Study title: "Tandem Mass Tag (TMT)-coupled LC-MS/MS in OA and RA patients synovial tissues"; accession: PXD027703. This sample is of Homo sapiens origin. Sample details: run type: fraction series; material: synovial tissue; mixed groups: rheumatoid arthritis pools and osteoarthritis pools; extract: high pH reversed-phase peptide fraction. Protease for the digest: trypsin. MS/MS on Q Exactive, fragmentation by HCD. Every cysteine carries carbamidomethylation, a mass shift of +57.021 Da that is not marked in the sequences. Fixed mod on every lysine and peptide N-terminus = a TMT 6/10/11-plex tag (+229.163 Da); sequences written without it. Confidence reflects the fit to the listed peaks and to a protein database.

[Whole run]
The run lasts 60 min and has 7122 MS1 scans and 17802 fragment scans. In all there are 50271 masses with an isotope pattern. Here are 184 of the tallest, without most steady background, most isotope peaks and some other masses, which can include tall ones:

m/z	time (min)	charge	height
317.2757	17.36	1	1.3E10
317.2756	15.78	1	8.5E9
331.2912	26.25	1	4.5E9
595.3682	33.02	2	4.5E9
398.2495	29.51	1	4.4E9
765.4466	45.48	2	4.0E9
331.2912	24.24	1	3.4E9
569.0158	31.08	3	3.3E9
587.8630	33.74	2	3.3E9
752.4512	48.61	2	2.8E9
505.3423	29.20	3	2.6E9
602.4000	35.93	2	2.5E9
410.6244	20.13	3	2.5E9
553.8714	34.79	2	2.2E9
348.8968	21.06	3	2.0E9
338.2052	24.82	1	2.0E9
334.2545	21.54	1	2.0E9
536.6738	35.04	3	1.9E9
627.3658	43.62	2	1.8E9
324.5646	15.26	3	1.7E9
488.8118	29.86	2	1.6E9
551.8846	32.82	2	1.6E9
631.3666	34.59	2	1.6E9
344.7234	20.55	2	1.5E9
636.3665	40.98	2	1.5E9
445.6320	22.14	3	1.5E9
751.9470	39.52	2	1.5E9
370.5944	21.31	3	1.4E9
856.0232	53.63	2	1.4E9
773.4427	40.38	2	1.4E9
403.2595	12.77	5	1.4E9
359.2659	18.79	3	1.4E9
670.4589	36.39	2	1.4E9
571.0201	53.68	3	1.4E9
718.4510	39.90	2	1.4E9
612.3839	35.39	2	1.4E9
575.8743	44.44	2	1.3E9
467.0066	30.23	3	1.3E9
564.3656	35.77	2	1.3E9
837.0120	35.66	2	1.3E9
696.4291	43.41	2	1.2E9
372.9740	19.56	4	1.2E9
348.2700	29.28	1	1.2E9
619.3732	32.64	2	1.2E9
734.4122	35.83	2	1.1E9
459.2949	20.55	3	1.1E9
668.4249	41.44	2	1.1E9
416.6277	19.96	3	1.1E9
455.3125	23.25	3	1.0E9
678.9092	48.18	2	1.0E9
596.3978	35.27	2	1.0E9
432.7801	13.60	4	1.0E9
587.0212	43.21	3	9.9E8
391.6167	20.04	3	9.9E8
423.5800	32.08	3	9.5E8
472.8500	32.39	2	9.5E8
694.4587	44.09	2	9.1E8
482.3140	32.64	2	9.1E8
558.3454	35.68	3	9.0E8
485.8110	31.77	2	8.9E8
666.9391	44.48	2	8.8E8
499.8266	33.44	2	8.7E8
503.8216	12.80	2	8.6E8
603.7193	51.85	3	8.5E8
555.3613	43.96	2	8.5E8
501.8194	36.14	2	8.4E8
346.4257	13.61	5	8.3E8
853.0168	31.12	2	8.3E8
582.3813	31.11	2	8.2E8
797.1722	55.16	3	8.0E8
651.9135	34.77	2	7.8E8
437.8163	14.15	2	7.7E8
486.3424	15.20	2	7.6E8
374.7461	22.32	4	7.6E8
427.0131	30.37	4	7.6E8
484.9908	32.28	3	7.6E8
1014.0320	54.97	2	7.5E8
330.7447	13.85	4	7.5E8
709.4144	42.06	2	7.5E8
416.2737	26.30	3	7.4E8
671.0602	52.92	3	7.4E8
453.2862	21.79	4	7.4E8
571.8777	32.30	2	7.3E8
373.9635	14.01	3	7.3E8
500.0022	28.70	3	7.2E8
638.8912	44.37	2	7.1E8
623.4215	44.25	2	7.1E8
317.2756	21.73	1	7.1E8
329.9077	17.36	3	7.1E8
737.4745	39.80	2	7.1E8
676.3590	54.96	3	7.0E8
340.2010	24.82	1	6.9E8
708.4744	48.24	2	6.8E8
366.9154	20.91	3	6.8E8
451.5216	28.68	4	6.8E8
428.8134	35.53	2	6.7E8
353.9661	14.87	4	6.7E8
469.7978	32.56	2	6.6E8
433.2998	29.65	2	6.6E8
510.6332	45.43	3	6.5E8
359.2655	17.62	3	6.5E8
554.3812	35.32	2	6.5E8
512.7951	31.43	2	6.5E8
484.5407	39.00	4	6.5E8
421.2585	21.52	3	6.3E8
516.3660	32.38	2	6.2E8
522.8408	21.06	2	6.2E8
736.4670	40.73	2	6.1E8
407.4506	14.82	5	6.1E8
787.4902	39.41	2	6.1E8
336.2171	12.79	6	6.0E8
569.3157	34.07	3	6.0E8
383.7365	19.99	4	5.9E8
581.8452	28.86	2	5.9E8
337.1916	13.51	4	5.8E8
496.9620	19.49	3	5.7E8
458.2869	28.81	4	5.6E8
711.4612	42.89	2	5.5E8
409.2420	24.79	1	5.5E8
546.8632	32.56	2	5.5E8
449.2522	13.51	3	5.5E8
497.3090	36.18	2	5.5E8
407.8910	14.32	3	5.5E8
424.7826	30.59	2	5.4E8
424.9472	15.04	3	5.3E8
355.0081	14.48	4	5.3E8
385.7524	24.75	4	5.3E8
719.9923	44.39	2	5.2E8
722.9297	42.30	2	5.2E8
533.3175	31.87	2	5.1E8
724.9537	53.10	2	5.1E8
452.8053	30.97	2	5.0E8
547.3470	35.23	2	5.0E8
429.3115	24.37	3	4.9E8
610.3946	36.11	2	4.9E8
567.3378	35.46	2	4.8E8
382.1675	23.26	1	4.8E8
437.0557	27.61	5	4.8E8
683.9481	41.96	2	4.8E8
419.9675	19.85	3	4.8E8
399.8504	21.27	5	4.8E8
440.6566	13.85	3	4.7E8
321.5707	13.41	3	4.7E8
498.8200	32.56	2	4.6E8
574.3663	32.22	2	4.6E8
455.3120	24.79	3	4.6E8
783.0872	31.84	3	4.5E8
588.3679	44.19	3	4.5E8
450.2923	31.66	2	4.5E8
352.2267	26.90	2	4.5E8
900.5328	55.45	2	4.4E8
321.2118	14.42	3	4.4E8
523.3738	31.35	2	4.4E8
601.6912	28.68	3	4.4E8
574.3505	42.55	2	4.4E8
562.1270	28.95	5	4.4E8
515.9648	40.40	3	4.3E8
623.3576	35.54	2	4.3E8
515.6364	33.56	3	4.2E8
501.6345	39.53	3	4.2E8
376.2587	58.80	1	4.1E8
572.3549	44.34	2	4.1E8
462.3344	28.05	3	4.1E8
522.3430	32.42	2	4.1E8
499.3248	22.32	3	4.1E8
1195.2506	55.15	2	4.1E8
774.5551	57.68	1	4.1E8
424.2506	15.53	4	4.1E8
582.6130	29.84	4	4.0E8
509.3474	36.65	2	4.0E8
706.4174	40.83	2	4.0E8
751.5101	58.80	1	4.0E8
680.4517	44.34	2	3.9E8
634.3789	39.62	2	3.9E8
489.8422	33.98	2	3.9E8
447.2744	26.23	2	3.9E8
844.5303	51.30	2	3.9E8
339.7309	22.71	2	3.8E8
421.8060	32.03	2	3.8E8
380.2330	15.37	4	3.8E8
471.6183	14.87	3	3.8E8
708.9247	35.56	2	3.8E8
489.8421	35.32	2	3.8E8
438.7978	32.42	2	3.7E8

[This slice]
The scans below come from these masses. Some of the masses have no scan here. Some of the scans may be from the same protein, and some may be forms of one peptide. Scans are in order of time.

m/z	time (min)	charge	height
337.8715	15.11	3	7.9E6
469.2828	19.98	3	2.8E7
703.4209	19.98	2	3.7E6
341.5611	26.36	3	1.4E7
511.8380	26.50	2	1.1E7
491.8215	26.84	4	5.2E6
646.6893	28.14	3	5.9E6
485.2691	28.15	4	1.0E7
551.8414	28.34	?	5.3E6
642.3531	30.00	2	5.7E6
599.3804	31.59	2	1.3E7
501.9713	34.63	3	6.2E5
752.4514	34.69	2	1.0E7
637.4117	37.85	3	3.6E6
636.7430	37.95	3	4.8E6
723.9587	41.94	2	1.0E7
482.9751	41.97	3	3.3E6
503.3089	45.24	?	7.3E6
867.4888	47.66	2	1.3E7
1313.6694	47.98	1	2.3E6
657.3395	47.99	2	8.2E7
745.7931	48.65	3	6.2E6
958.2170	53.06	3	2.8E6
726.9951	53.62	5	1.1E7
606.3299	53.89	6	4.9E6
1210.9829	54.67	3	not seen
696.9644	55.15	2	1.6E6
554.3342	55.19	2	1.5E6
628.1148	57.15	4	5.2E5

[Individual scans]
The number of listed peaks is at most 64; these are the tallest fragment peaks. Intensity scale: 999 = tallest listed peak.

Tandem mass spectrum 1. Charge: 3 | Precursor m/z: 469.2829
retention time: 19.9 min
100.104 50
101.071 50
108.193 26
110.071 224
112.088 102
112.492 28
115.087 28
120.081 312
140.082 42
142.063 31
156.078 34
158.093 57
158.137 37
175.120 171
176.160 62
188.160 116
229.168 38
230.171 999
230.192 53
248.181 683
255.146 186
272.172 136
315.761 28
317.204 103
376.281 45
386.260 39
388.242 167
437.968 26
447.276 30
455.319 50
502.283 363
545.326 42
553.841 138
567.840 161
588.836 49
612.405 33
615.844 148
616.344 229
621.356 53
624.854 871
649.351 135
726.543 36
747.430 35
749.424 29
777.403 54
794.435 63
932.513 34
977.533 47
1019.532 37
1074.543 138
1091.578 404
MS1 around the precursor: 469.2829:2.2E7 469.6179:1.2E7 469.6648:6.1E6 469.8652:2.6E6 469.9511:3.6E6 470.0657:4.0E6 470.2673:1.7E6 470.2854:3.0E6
Annotated peaks:
175.120 → y1+
272.172 → y2+
545.326 → y7++
317.204 → b1+
388.242 → b2+
502.283 → b3+
649.351 → b4+
777.403 → b5+
567.840 → b6++
158.093 → y1-NH3+
255.146 → y2-NH3+
612.405 → y3-NH3+
621.356 → a4+
101.071 → Q immonium
112.088 → R-NH3 immonium
120.081 → F immonium
230.171 → whole tag
Top hit: SANFQKPR (0.99)

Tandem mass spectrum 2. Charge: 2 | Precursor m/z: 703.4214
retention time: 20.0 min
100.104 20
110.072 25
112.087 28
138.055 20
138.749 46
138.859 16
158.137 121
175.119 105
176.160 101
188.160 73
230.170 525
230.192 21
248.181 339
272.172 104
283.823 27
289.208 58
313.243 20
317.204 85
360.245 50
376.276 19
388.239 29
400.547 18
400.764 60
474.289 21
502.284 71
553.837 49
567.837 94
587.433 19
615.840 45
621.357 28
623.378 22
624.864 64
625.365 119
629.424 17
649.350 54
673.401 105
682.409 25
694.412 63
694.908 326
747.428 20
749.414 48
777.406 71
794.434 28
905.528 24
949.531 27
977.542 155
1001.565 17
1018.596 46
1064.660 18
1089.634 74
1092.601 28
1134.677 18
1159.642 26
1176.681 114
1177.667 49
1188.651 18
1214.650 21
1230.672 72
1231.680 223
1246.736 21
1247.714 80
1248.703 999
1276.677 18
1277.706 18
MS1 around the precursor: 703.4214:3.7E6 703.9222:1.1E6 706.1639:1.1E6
Same neutral mass as scan 1, in a different charge state and at about the same time. Recurring here: that scan's b1+, b2+, b3+, b4+, b5+, b6++, y1+ and y2+.
Annotated peaks:
175.119 → y1+
272.172 → y2+
629.424 → y3+
1018.596 → y6+
1089.634 → y7+
317.204 → b1+
388.239 → b2+
502.284 → b3+
649.350 → b4+
777.406 → b5+
1134.677 → b6+
567.837 → b6++
1001.565 → y6-NH3+
289.208 → a1+
360.245 → a2+
474.289 → a3+
621.357 → a4+
749.414 → a5+
694.412 → p-H2O++
694.908 → p-NH3++
112.087 → R-NH3 immonium
230.170 → whole tag
Top hit: SANFQKPR (0.99)

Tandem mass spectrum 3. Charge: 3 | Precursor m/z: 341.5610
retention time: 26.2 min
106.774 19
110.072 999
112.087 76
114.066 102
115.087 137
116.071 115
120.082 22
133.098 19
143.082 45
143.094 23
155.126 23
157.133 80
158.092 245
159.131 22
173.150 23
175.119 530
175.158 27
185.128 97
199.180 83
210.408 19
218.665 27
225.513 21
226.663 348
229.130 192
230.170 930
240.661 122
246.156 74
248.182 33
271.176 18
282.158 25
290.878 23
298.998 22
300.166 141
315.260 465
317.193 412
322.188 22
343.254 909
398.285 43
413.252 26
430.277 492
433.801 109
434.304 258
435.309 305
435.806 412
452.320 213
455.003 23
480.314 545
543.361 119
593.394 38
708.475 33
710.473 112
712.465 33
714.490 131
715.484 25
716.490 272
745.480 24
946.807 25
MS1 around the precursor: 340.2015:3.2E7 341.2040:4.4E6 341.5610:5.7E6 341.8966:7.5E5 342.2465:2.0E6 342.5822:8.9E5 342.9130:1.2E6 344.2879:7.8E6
Annotated peaks:
175.119 → y1+
246.156 → y2+
317.193 → y3+
430.277 → y4+
543.361 → y5+
343.254 → b1+
480.314 → b2+
240.661 → b2++
593.394 → b3+
158.092 → y1-NH3+
229.130 → y2-NH3+
300.166 → y3-NH3+
413.252 → y4-NH3+
315.260 → a1+
452.320 → a2+
115.087 → internal AA-CO
143.082 → internal AA
157.133 → internal LA-CO
185.128 → internal LA
110.072 → H immonium
112.087 → R-NH3 immonium
230.170 → whole tag
Top hit: IHLLAAR (0.99)

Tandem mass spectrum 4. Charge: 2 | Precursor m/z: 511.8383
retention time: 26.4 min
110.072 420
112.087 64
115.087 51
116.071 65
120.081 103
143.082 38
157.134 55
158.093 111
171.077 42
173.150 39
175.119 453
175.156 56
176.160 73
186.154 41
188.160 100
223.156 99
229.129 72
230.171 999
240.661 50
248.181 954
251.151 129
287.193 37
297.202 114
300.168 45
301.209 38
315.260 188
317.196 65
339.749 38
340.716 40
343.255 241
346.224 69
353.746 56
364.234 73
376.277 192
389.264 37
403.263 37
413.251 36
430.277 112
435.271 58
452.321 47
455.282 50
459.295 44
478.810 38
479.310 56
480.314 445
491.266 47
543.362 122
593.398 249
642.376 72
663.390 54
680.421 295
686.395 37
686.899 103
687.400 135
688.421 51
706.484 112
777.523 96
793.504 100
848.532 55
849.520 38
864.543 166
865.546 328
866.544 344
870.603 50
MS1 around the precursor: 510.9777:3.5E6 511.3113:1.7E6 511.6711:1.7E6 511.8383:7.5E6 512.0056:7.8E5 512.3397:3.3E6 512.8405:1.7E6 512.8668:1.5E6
Same neutral mass as scan 3, at another charge and at about the same time. Shared peaks include that scan's b1+, b2+, b3+, y1+, y3+, y4+ and y5+.
Annotated peaks:
175.119 → y1+
317.196 → y3+
430.277 → y4+
543.362 → y5+
680.421 → y6+
340.716 → y6++
343.255 → b1+
480.314 → b2+
593.398 → b3+
706.484 → b4+
353.746 → b4++
777.523 → b5+
389.264 → b5++
158.093 → y1-NH3+
229.129 → y2-NH3+
300.168 → y3-NH3+
413.251 → y4-NH3+
663.390 → y6-NH3+
315.260 → a1+
452.321 → a2+
364.234 → internal HLL
435.271 → internal HLLA
110.072 → H immonium
112.087 → R-NH3 immonium
230.171 → whole tag
Top hit: IHLLAAR (0.99)

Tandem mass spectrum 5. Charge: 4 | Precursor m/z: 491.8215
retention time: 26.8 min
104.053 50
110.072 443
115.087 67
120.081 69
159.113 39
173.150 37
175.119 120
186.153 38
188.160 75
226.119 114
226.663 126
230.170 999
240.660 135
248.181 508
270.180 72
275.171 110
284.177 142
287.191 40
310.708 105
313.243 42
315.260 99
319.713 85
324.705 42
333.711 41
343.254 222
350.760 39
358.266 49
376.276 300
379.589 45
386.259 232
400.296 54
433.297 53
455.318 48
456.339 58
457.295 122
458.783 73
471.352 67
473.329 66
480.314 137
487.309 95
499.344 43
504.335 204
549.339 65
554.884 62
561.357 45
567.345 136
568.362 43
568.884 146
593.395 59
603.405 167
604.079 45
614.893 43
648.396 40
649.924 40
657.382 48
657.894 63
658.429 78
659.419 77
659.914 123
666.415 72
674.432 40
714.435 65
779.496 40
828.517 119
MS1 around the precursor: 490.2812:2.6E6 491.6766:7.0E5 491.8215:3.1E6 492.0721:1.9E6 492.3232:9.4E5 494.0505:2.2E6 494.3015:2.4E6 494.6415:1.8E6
Annotated peaks:
376.276 → y1+
504.335 → y2+
603.405 → y3+
828.517 → y5+
593.395 → y6++
649.924 → y7++
343.254 → b1+
480.314 → b2+
240.660 → b2++
567.345 → b3+
284.177 → b3++
666.415 → b4+
333.711 → b4++
779.496 → b5+
568.884 → b6++
379.589 → b6+++
358.266 → y1-H2O+
714.435 → y4-NH3+
549.339 → b3-H2O+
275.171 → b3-H2O++
648.396 → b4-H2O+
324.705 → b4-H2O++
315.260 → a1+
226.119 → internal PQ
455.318 → internal KP
471.352 → internal LK
110.072 → H immonium
230.170 → whole tag
Top hit: LHSVLKPQVQK (0.99)

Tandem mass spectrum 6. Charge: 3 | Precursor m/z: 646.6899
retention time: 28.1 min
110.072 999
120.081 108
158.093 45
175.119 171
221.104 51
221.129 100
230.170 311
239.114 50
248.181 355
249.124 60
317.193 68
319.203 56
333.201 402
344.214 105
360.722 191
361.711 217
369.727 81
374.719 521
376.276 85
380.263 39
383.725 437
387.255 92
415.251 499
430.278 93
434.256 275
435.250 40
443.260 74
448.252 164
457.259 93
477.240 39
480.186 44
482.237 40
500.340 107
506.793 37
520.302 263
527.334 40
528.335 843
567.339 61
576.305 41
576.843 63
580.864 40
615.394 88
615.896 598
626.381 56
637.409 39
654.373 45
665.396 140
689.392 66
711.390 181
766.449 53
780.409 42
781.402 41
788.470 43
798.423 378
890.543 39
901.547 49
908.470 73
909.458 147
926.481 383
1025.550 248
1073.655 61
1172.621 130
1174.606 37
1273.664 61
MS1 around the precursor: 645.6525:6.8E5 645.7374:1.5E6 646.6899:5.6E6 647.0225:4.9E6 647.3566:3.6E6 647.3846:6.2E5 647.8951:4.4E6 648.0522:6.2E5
Annotated peaks:
175.119 → y1+
317.193 → y3+
430.278 → y4+
567.339 → y5+
654.373 → y6+
711.390 → y7+
798.423 → y8+
926.481 → y9+
1025.550 → y10+
1172.621 → y11+
1273.664 → y12+
344.214 → b1+
415.251 → b2+
528.335 → b3+
665.396 → b4+
333.201 → b4++
766.449 → b5+
383.725 → b5++
457.259 → b6++
506.793 → b7++
158.093 → y1-NH3+
780.409 → y8-H2O+
781.402 → y8-NH3+
908.470 → y9-H2O+
909.458 → y9-NH3+
374.719 → b5-H2O++
448.252 → b6-H2O++
387.255 → a2+
500.340 → a3+
221.104 → internal HT-H2O
221.129 → internal TF-CO
239.114 → internal HT
249.124 → internal TF
110.072 → H immonium
120.081 → F immonium
230.170 → whole tag
Top hit: NAIHTFVQSGSHLAAR (0.99)

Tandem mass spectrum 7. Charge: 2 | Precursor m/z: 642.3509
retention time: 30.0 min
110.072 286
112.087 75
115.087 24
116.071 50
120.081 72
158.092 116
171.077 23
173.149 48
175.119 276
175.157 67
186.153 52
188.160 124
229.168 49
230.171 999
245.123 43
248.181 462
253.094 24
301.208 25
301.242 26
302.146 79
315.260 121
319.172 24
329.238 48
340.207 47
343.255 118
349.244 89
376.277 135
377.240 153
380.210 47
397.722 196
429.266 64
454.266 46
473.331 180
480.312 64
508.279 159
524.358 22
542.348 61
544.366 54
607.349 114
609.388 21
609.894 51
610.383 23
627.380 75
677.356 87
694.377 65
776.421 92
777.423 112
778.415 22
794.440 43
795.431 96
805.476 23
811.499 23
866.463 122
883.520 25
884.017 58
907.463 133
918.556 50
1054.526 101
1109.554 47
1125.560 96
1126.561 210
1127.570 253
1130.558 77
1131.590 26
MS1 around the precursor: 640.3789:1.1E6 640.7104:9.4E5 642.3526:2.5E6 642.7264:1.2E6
Annotated peaks:
175.119 → y1+
319.172 → y3+
677.356 → y7+
776.421 → y8+
907.463 → y9+
377.240 → b1+
508.279 → b2+
607.349 → b3+
694.377 → b4+
795.431 → b5+
866.463 → b6+
158.092 → y1-NH3+
245.123 → y2-NH3+
302.146 → y3-NH3+
777.423 → b5-H2O+
349.244 → a1+
112.087 → R-NH3 immonium
120.081 → F immonium
230.171 → whole tag
Top hit: FMVSTAVGSR (0.99)

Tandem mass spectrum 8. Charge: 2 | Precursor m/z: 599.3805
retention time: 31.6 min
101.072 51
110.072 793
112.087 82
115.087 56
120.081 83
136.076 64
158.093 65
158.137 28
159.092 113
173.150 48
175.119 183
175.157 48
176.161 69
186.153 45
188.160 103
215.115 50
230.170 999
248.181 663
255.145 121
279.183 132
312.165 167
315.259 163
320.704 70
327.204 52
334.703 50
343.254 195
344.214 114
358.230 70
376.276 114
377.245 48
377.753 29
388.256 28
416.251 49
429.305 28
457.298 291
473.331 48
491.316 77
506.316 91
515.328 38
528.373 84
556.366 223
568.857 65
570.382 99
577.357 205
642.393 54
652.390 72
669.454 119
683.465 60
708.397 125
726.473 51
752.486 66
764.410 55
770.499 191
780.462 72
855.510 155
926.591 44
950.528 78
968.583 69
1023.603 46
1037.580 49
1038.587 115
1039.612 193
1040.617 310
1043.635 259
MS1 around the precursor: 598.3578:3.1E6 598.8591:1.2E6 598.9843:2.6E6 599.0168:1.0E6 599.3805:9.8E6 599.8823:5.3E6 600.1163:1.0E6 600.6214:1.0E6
Annotated peaks:
175.119 → y1+
642.393 → y6+
855.510 → y8+
343.254 → b1+
457.298 → b2+
556.366 → b3+
669.454 → b4+
770.499 → b5+
926.591 → b7+
158.093 → y1-NH3+
255.145 → y2-NH3+
312.165 → y3-NH3+
752.486 → b5-H2O+
315.259 → a1+
429.305 → a2+
528.373 → a3+
327.204 → internal NVI
112.087 → R-NH3 immonium
230.170 → whole tag
Top hit: LNVITVGPR (0.99)

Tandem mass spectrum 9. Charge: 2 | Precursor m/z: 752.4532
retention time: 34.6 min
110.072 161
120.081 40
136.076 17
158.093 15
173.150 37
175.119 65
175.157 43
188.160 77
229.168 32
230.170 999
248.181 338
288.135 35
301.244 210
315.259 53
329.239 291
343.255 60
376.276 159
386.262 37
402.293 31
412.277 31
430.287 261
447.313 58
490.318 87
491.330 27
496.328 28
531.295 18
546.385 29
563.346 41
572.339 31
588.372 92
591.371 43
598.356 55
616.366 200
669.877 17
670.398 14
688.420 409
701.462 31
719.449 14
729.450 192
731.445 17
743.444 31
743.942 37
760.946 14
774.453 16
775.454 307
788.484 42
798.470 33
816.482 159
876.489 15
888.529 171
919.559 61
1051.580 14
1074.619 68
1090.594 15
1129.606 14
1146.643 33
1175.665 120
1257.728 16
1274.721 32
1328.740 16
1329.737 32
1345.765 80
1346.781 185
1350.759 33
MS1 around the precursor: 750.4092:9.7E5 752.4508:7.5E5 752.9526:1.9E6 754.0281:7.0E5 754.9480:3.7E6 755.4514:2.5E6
Annotated peaks:
376.276 → y1+
490.318 → y2+
591.371 → y3+
688.420 → y4+
775.454 → y5+
888.529 → y6+
1074.619 → y7+
1175.665 → y8+
329.239 → b1+
430.287 → b2+
616.366 → b3+
729.450 → b4+
816.482 → b5+
412.277 → b2-H2O+
598.356 → b3-H2O+
798.470 → b5-H2O+
301.244 → a1+
402.293 → a2+
588.372 → a3+
788.484 → a5+
743.444 → p-H2O++
743.942 → p-NH3++
288.135 → internal TW
230.170 → whole tag
Top hit: VTWLSPTNK (0.99)

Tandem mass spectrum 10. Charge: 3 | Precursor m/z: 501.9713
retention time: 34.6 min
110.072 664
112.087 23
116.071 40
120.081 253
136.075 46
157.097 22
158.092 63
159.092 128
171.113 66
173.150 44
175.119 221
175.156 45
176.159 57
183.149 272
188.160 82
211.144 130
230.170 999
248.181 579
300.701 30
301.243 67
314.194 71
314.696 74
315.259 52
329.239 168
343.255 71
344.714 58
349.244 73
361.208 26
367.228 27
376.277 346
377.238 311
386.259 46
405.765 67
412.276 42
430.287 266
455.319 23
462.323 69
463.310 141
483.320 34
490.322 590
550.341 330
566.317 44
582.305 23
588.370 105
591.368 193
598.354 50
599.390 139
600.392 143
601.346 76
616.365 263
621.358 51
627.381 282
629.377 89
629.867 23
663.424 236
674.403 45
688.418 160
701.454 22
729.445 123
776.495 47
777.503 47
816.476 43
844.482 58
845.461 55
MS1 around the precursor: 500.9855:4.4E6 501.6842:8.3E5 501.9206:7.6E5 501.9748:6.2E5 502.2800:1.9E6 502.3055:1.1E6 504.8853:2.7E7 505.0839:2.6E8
Same neutral mass as scan 9, in a different charge state and at about the same time. Recurring here: that scan's b2+, b3+, b4+, b5+, y1+, y2+, y3+ and y4+.
Annotated peaks:
376.277 → y1+
490.322 → y2+
591.368 → y3+
688.418 → y4+
344.714 → y4++
329.239 → b1+
430.287 → b2+
616.365 → b3+
729.445 → b4+
816.476 → b5+
412.276 → b2-H2O+
598.354 → b3-H2O+
301.243 → a1+
588.370 → a3+
701.454 → a4+
159.092 → W immonium
230.170 → whole tag
Top hit: VTWLSPTNK (0.99)

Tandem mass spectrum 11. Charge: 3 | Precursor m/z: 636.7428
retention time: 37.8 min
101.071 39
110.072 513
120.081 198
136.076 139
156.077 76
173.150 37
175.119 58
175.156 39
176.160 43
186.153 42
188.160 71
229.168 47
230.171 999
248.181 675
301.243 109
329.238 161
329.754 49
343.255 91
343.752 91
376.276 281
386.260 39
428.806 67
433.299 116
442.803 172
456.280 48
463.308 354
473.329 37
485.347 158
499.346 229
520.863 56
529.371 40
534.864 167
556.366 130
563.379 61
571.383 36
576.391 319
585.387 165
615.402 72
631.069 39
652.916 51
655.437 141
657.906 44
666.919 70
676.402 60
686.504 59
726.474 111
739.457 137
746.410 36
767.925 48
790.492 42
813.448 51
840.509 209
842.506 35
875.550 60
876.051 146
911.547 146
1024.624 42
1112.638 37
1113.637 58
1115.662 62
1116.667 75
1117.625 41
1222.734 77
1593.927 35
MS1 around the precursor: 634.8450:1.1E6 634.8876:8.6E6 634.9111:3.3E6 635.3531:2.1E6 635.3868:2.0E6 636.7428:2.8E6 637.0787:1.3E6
Annotated peaks:
376.276 → y1+
463.308 → y2+
576.391 → y3+
739.457 → y4+
840.509 → y5+
911.547 → y6+
1024.624 → y7+
1222.734 → y9+
790.492 → y10++
329.238 → b1+
686.504 → b2+
343.752 → b2++
442.803 → b4++
499.346 → b5++
534.864 → b6++
585.387 → b7++
666.919 → b8++
301.243 → a1+
631.069 → p-NH3+++
556.366 → internal KPT
136.076 → Y immonium
230.171 → whole tag
Top hit: VKPTLATYLSK (0.99)

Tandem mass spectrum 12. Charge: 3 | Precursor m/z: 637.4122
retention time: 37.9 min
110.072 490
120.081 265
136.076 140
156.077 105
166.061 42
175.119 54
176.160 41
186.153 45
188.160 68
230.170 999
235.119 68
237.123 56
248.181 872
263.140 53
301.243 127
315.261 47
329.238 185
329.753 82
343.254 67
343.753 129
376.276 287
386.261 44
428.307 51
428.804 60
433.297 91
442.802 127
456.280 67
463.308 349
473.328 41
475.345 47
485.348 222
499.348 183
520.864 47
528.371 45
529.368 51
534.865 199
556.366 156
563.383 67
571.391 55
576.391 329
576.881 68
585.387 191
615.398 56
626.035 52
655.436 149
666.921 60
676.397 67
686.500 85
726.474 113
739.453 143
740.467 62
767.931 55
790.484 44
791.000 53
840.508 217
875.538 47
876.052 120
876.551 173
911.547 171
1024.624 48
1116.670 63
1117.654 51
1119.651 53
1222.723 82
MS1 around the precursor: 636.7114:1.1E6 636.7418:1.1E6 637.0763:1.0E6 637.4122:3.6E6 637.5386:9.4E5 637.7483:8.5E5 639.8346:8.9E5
Annotated peaks:
376.276 → y1+
463.308 → y2+
576.391 → y3+
739.453 → y4+
840.508 → y5+
911.547 → y6+
456.280 → y6++
1024.624 → y7+
1222.723 → y9+
790.484 → y10++
329.238 → b1+
686.500 → b2+
343.753 → b2++
442.802 → b4++
499.348 → b5++
534.865 → b6++
585.387 → b7++
666.921 → b8++
576.881 → b7-NH3++
301.243 → a1+
556.366 → internal KPT
136.076 → Y immonium
230.170 → whole tag
Top hit: VKPTLATYLSK at M+2 (0.99)

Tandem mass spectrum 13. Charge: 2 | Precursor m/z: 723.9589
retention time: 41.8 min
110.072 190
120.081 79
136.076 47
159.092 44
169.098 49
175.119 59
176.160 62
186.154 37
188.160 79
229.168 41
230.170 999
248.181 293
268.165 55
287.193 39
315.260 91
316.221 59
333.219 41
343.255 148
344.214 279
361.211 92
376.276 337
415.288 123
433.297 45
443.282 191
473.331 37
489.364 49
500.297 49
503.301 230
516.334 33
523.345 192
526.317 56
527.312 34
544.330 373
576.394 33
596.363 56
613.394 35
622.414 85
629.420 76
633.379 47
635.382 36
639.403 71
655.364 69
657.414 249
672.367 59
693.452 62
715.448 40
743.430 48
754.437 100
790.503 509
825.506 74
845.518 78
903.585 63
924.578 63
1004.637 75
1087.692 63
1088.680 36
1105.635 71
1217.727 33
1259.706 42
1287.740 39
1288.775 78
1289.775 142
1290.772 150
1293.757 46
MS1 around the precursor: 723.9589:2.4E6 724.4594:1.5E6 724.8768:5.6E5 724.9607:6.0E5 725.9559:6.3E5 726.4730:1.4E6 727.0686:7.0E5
Annotated peaks:
376.276 → y1+
523.345 → y2+
622.414 → y3+
693.452 → y4+
790.503 → y5+
903.585 → y6+
1004.637 → y7+
344.214 → b1+
443.282 → b2+
544.330 → b3+
657.414 → b4+
825.506 → b6+
924.578 → b7+
526.317 → b3-H2O+
639.403 → b4-H2O+
316.221 → a1+
415.288 → a2+
516.334 → a3+
629.420 → a4+
715.448 → p-NH3++
169.098 → internal PA
268.165 → internal PAV
120.081 → F immonium
230.170 → whole tag
Top hit: NVTLPAVFK (0.99)

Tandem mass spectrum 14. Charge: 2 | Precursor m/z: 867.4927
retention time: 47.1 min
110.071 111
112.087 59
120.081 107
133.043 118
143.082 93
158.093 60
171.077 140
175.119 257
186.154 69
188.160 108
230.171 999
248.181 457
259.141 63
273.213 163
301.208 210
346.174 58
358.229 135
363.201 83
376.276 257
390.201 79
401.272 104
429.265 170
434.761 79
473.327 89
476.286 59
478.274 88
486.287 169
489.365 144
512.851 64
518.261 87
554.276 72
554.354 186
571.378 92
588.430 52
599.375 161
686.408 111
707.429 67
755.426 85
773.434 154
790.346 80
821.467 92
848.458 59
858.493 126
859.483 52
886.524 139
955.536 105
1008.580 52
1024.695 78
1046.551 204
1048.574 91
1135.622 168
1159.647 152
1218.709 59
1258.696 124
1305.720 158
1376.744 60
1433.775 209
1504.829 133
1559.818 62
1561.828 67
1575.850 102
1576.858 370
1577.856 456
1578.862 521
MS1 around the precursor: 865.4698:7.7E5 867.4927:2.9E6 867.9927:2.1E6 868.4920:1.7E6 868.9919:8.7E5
Annotated peaks:
175.119 → y1+
363.201 → y3+
476.286 → y4+
848.458 → y7+
1048.574 → y9+
1135.622 → y10+
1305.720 → y12+
1376.744 → y13+
1433.775 → y14+
301.208 → b1+
358.229 → b2+
429.265 → b3+
486.287 → b4+
599.375 → b5+
686.408 → b6+
773.434 → b7+
886.524 → b8+
1046.551 → b9+
1159.647 → b10+
1258.696 → b11+
158.093 → y1-NH3+
259.141 → y2-NH3+
346.174 → y3-NH3+
755.426 → b7-H2O+
273.213 → a1+
401.272 → a3+
571.378 → a5+
858.493 → p-H2O++
112.087 → R-NH3 immonium
133.043 → C(cam) immonium
230.171 → whole tag
Top hit: AGAGLSSLCLVLSTR (0.99)

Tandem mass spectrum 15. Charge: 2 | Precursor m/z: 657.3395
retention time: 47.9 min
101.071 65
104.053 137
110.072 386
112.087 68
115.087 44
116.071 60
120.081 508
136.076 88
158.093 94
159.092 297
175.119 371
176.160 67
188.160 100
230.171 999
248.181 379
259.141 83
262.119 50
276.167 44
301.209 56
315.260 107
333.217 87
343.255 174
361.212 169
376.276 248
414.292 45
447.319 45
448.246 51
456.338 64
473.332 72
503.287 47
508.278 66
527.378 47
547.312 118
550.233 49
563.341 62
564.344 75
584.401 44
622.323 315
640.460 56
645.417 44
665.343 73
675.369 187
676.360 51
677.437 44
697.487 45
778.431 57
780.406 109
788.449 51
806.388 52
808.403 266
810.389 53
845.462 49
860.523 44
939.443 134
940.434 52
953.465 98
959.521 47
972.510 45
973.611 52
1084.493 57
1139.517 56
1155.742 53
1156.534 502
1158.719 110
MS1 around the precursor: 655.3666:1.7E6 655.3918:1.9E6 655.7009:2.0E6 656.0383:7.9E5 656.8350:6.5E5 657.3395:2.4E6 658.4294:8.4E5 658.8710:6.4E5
Annotated peaks:
175.119 → y1+
276.167 → y2+
953.465 → y7+
361.212 → b1+
508.278 → b2+
622.323 → b3+
808.403 → b4+
939.443 → b5+
158.093 → y1-NH3+
259.141 → y2-NH3+
333.217 → a1+
780.406 → a4+
104.053 → M immonium
112.087 → R-NH3 immonium
120.081 → F immonium
159.092 → W immonium
230.171 → whole tag
Top hit: MFNWMVTR (0.99)

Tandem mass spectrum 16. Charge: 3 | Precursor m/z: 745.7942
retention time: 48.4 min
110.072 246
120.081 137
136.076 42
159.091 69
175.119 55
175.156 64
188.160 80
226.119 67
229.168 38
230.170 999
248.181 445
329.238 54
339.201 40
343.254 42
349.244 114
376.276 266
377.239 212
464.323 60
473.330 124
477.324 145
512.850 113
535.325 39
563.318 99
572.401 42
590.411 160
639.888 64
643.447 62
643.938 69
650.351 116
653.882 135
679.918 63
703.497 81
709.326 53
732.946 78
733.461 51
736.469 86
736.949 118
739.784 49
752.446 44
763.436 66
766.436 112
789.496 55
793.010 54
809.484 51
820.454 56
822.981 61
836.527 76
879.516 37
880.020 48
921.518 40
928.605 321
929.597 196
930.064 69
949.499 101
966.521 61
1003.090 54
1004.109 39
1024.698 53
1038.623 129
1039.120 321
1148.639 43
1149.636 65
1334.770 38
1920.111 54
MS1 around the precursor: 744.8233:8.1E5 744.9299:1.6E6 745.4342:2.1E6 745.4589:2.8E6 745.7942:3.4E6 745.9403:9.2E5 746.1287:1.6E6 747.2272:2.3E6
Annotated peaks:
376.276 → y1+
477.324 → y2+
590.411 → y3+
703.497 → y4+
928.605 → y6+
736.469 → y9++
793.010 → y10++
836.527 → y11++
377.239 → b1+
563.318 → b2+
650.351 → b3+
763.436 → b4+
820.454 → b5+
949.499 → b6+
653.882 → b7++
766.436 → b9++
822.981 → b10++
879.516 → b11++
572.401 → y3-H2O+
349.244 → a1+
535.325 → a2+
739.784 → p-NH3+++
339.201 → internal PQI
120.081 → F immonium
159.091 → W immonium
230.170 → whole tag
880.020 → b11++ M+1
Top hit: FWSLGEKPQILTK at M+1 (0.99)

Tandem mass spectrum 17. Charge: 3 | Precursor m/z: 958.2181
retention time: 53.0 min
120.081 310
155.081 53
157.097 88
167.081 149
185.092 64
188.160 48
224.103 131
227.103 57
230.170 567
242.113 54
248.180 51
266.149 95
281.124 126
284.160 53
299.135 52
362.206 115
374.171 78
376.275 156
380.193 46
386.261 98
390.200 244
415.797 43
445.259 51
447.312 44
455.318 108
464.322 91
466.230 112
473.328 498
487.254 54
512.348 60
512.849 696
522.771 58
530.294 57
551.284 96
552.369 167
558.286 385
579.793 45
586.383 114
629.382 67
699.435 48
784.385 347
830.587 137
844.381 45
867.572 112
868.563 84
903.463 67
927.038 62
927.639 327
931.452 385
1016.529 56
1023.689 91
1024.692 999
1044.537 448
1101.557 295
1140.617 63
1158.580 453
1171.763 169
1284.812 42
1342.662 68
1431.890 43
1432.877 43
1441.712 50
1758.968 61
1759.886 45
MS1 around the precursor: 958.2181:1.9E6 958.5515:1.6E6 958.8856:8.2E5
Annotated peaks:
376.275 → y1+
473.328 → y2+
830.587 → y3+
415.797 → y3++
927.639 → y4+
464.322 → y4++
1024.692 → y5+
512.849 → y5++
1171.763 → y6+
586.383 → y6++
390.200 → b1+
487.254 → b2+
558.286 → b3+
784.385 → b5+
931.452 → b6+
1044.537 → b7+
1101.557 → b8+
1158.580 → b9+
1342.662 → b11+
455.318 → y2-H2O+
362.206 → a1+
530.294 → a3+
903.463 → a6+
155.081 → internal GP
157.097 → internal PS-CO
167.081 → internal PS-H2O
185.092 → internal PS
224.103 → internal GPS-H2O
227.103 → internal PE
242.113 → internal GPS
266.149 → internal PAP
284.160 → internal PSV
299.135 → internal GGPS
374.171 → internal PEF
552.369 → internal PPK
699.435 → internal FPPK
120.081 → F immonium
230.170 → whole tag
Top hit: CPAPEFLGGPSVFLFPPKPK (0.99)

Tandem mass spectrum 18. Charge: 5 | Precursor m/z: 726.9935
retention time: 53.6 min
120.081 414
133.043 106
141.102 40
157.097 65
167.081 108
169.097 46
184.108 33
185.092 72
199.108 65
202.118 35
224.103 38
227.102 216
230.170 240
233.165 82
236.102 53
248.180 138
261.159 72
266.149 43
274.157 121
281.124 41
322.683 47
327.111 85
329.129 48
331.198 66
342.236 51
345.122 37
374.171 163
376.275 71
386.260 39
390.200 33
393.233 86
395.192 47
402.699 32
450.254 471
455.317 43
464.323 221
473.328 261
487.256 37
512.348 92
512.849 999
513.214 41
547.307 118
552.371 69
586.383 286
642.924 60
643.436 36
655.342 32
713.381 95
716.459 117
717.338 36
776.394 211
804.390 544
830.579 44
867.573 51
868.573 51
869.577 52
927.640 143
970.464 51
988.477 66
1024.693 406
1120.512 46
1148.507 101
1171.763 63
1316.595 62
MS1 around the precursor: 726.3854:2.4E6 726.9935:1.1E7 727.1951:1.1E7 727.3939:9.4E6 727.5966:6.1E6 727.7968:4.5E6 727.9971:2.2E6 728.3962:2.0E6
Relative to scan 17, this peptide measures about 758.30 Da heavier. The peaks in common include scan 17's y2+, y3+, y4+, y4++, y5+, y5++, y6+ and y6++. Shifted by that mass: that scan's b1+ to 1148.507 (b8+ here), b3+ to 1316.595 (b10+ here).
Annotated peaks:
376.275 → y1+
473.328 → y2+
830.579 → y3+
927.640 → y4+
464.323 → y4++
1024.693 → y5+
512.849 → y5++
342.236 → y5+++
1171.763 → y6+
586.383 → y6++
642.924 → y7++
716.459 → y8++
393.233 → b1+
450.254 → b2+
547.307 → b3+
804.390 → b5+
988.477 → b7+
1148.507 → b8+
1316.595 → b10+
455.317 → y2-H2O+
970.464 → b7-H2O+
776.394 → a5+
1120.512 → a8+
141.102 → internal PA-CO
157.097 → internal PS-CO
167.081 → internal PS-H2O
169.097 → internal PA
185.092 → internal PS
199.108 → internal PE-CO
227.102 → internal PE
233.165 → internal FL-CO
261.159 → internal FL
266.149 → internal PAP
327.111 → internal CPS-H2O
329.129 → internal CPA
345.122 → internal CPS
374.171 → internal PEF
390.200 → internal EFL
395.192 → internal PAPE
487.256 → internal PEFL
513.214 → internal PSCPA
552.371 → internal PPK
655.342 → internal PAPEFL
120.081 → F immonium
133.043 → C(cam) immonium
230.170 → whole tag
Top hit: YGPPCPSCPAPEFLGGPSVFLFPPKPK (0.99)

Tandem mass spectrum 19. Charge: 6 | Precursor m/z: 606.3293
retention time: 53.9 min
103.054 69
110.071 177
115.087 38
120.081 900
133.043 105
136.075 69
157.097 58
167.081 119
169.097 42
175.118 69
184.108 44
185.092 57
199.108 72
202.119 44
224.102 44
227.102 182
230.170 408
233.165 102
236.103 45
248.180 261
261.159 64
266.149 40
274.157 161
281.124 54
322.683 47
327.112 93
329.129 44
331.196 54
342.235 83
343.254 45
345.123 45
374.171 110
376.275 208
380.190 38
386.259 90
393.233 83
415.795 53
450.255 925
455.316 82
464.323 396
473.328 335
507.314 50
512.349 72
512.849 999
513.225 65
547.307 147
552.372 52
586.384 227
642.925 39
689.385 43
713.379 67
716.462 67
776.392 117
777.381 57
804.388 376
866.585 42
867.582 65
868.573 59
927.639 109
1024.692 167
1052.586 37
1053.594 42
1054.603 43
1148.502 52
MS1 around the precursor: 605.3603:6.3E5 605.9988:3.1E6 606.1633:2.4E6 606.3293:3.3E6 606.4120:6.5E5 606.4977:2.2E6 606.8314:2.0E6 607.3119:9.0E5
Annotated peaks:
376.275 → y1+
473.328 → y2+
415.795 → y3++
927.639 → y4+
464.323 → y4++
1024.692 → y5+
512.849 → y5++
342.235 → y5+++
586.384 → y6++
642.925 → y7++
716.462 → y8++
393.233 → b1+
450.255 → b2+
547.307 → b3+
804.388 → b5+
1148.502 → b8+
455.316 → y2-H2O+
776.392 → a5+
157.097 → internal PS-CO
167.081 → internal PS-H2O
169.097 → internal PA
185.092 → internal PS
199.108 → internal PE-CO
227.102 → internal PE
233.165 → internal FL-CO
261.159 → internal FL
266.149 → internal PAP
327.112 → internal CPS-H2O
329.129 → internal CPA
345.123 → internal CPS
374.171 → internal PEF
552.372 → internal PPK
120.081 → F immonium
133.043 → C(cam) immonium
136.075 → Y immonium
230.170 → whole tag
Top hit: YGPPCPSCPAPEFLGGPSVFLFPPKPK at M+2 (0.99)

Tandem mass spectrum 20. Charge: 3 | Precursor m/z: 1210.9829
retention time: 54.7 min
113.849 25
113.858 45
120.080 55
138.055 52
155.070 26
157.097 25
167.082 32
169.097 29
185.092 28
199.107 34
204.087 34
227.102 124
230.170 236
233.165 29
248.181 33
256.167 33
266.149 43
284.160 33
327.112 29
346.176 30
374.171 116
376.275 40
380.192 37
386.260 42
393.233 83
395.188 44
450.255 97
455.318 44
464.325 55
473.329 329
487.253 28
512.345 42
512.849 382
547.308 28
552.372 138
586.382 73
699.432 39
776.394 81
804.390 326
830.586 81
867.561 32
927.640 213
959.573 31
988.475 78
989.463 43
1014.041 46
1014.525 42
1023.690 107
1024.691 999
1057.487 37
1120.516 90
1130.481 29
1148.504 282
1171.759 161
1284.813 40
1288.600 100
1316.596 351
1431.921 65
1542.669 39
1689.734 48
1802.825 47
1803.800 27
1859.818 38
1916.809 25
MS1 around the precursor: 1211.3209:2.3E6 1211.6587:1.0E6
Same neutral mass as scan 18, in a different charge state. The peaks in common include that scan's y2+, y3+, y4+, y4++, y5+, y5++, y6+ and y6++.
Annotated peaks:
376.275 → y1+
473.329 → y2+
830.586 → y3+
927.640 → y4+
464.325 → y4++
1024.691 → y5+
512.849 → y5++
1171.759 → y6+
586.382 → y6++
1431.921 → y8+
393.233 → b1+
450.255 → b2+
547.308 → b3+
804.390 → b5+
988.475 → b7+
1148.504 → b8+
1316.596 → b10+
455.318 → y2-H2O+
776.394 → a5+
1120.516 → a8+
1288.600 → a10+
157.097 → internal PS-CO
167.082 → internal PS-H2O
169.097 → internal PA
185.092 → internal PS
199.107 → internal PE-CO
227.102 → internal PE
266.149 → internal PAP
284.160 → internal PSV
374.171 → internal PEF
487.253 → internal PEFL
552.372 → internal PPK
120.080 → F immonium
230.170 → whole tag
Top hit: YGPPCPSCPAPEFLGGPSVFLFPPKPK (0.99)

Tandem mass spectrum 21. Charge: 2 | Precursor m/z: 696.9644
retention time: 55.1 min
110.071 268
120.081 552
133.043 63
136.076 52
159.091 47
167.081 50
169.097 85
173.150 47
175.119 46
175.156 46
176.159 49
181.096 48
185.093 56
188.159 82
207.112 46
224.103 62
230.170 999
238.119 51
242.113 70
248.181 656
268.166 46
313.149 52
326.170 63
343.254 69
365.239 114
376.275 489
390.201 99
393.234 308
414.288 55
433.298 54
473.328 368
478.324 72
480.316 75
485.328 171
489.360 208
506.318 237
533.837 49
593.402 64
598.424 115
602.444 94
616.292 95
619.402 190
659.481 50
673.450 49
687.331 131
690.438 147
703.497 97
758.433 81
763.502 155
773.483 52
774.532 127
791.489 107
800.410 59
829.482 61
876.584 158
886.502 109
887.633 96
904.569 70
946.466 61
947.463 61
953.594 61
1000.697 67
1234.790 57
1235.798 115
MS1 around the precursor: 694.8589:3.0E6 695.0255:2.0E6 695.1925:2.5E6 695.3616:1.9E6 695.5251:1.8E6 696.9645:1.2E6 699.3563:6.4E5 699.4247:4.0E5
Annotated peaks:
376.275 → y1+
489.360 → y2+
602.444 → y3+
703.497 → y4+
774.532 → y5+
1000.697 → y7+
393.234 → b1+
506.318 → b2+
619.402 → b3+
690.438 → b4+
791.489 → b5+
904.569 → b6+
773.483 → b5-H2O+
365.239 → a1+
478.324 → a2+
136.076 → Y immonium
230.170 → whole tag
Top hit: YILATLLK (0.99)

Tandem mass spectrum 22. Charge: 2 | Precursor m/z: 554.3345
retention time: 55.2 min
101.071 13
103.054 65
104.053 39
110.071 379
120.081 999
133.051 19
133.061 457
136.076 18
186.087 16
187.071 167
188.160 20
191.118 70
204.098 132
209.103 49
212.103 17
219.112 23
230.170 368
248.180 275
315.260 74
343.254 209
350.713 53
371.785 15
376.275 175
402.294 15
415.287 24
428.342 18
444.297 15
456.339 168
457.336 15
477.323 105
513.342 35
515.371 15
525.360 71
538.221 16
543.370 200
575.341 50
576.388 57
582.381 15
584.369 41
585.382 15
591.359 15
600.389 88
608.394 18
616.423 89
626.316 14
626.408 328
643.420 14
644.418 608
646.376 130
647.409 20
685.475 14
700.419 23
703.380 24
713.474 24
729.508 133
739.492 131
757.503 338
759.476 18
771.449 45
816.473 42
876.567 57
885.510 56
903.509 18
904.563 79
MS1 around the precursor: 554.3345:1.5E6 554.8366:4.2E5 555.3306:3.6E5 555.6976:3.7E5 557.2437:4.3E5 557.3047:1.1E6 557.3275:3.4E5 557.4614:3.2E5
Annotated peaks:
133.061 → y1+
204.098 → y2+
343.254 → b1+
456.339 → b2+
543.370 → b3+
644.418 → b4+
757.503 → b5+
904.563 → b6+
186.087 → y2-H2O+
187.071 → y2-NH3+
525.360 → b3-H2O+
626.408 → b4-H2O+
739.492 → b5-H2O+
315.260 → a1+
428.342 → a2+
515.371 → a3+
616.423 → a4+
729.508 → a5+
191.118 → internal FA-CO
219.112 → internal FA
120.081 → F immonium
230.170 → whole tag
Top hit: LLSTLFAN (0.99)

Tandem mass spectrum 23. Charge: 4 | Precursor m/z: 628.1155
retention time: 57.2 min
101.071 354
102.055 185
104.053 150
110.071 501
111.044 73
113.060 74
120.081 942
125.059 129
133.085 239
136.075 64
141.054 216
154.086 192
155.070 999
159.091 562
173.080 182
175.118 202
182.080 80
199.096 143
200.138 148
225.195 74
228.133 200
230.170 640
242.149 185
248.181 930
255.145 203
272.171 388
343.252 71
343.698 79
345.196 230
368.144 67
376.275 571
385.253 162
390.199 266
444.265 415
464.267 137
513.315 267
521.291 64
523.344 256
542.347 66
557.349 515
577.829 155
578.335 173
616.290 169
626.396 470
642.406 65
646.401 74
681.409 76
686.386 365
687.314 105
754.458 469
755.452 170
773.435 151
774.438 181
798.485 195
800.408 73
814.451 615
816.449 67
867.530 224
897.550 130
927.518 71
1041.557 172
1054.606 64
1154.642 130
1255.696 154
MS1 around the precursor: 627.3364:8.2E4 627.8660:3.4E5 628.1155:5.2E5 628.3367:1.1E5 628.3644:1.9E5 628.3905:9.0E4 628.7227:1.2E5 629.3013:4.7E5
Annotated peaks:
175.118 → y1+
272.171 → y2+
385.253 → y3+
513.315 → y4+
626.396 → y5+
754.458 → y6+
867.530 → y7+
577.829 → y9++
1255.696 → y10+
345.196 → b1+
444.265 → b2+
557.349 → b3+
686.386 → b4+
814.451 → b5+
927.518 → b6+
1041.557 → b7+
1154.642 → b8+
255.145 → y2-NH3+
101.071 → Q immonium
102.055 → E immonium
159.091 → W immonium
230.170 → whole tag
578.335 → y9++ M+1
Top hit: DVIEQLNLVTTWLQLQIPR at M+1 (0.99)

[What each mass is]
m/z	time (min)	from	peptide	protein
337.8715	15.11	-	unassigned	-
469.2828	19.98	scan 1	SANFQKPR	MYH7
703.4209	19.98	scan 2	SANFQKPR	MYH7
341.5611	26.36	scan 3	IHLLAAR	ESYT1
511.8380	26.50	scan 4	IHLLAAR	ESYT1
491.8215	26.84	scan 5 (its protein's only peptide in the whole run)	LHSVLKPQVQK	SYNJ1 (rests on one peptide)
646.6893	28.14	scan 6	NAIHTFVQSGSHLAAR	CAT
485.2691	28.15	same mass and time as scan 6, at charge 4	NAIHTFVQSGSHLAAR	CAT
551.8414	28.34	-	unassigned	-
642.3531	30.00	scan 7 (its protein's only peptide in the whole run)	FMVSTAVGSR	SVIL (rests on one peptide)
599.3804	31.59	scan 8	LNVITVGPR	CAT
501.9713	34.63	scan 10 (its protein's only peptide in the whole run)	VTWLSPTNK	MXRA5 (rests on one peptide)
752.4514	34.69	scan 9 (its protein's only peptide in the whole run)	VTWLSPTNK	MXRA5 (rests on one peptide)
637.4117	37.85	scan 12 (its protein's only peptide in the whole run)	VKPTLATYLSK at M+2	SFRP4 (rests on one peptide)
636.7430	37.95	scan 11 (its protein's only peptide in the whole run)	VKPTLATYLSK	SFRP4 (rests on one peptide)
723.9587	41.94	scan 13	NVTLPAVFK	RPL4
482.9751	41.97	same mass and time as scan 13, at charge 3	NVTLPAVFK	RPL4
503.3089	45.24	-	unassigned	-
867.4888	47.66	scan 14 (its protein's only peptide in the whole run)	AGAGLSSLCLVLSTR	DDAH2 (rests on one peptide)
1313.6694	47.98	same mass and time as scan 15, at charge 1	MFNWMVTR	MYH7 (or a close relative)
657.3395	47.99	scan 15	MFNWMVTR	MYH7 (or a close relative)
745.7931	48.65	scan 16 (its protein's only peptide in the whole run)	FWSLGEKPQILTK at M+1	MXRA5 (rests on one peptide)
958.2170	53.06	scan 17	CPAPEFLGGPSVFLFPPKPK	IGHG4
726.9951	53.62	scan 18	YGPPCPSCPAPEFLGGPSVFLFPPKPK	IGHG4
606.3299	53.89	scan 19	YGPPCPSCPAPEFLGGPSVFLFPPKPK at M+2	IGHG4
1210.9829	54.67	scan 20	YGPPCPSCPAPEFLGGPSVFLFPPKPK	IGHG4
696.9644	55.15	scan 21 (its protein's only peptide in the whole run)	YILATLLK	DARS2 (rests on one peptide)
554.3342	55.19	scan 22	LLSTLFAN	MYH7
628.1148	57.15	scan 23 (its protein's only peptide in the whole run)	DVIEQLNLVTTWLQLQIPR at M+1	PSME1 (rests on one peptide)

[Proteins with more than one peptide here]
- Scans 1, 2, 15 and 22: 3 peptides of Myosin-7 (MYH7, P12883). These scans cover residues 435-442, 560-567 and 616-623 of its 1935 residues. 1 of the peptides could also come from a close relative.
- Scans 6 and 8: 2 peptides of Catalase (CAT, P04040). These scans cover residues 39-47 and 507-522 of its 527 residues.
- Scans 9, 10 and 16: 2 peptides of Matrix-remodeling-associated protein 5 (MXRA5, Q9NR99). These scans cover residues 1846-1858 and 2378-2386 of its 2828 residues.
- Scans 17, 18, 19 and 20: 2 peptides of Immunoglobulin heavy constant gamma 4 (IGHG4, P01861). These scans cover residues 102-128 of its 396 residues.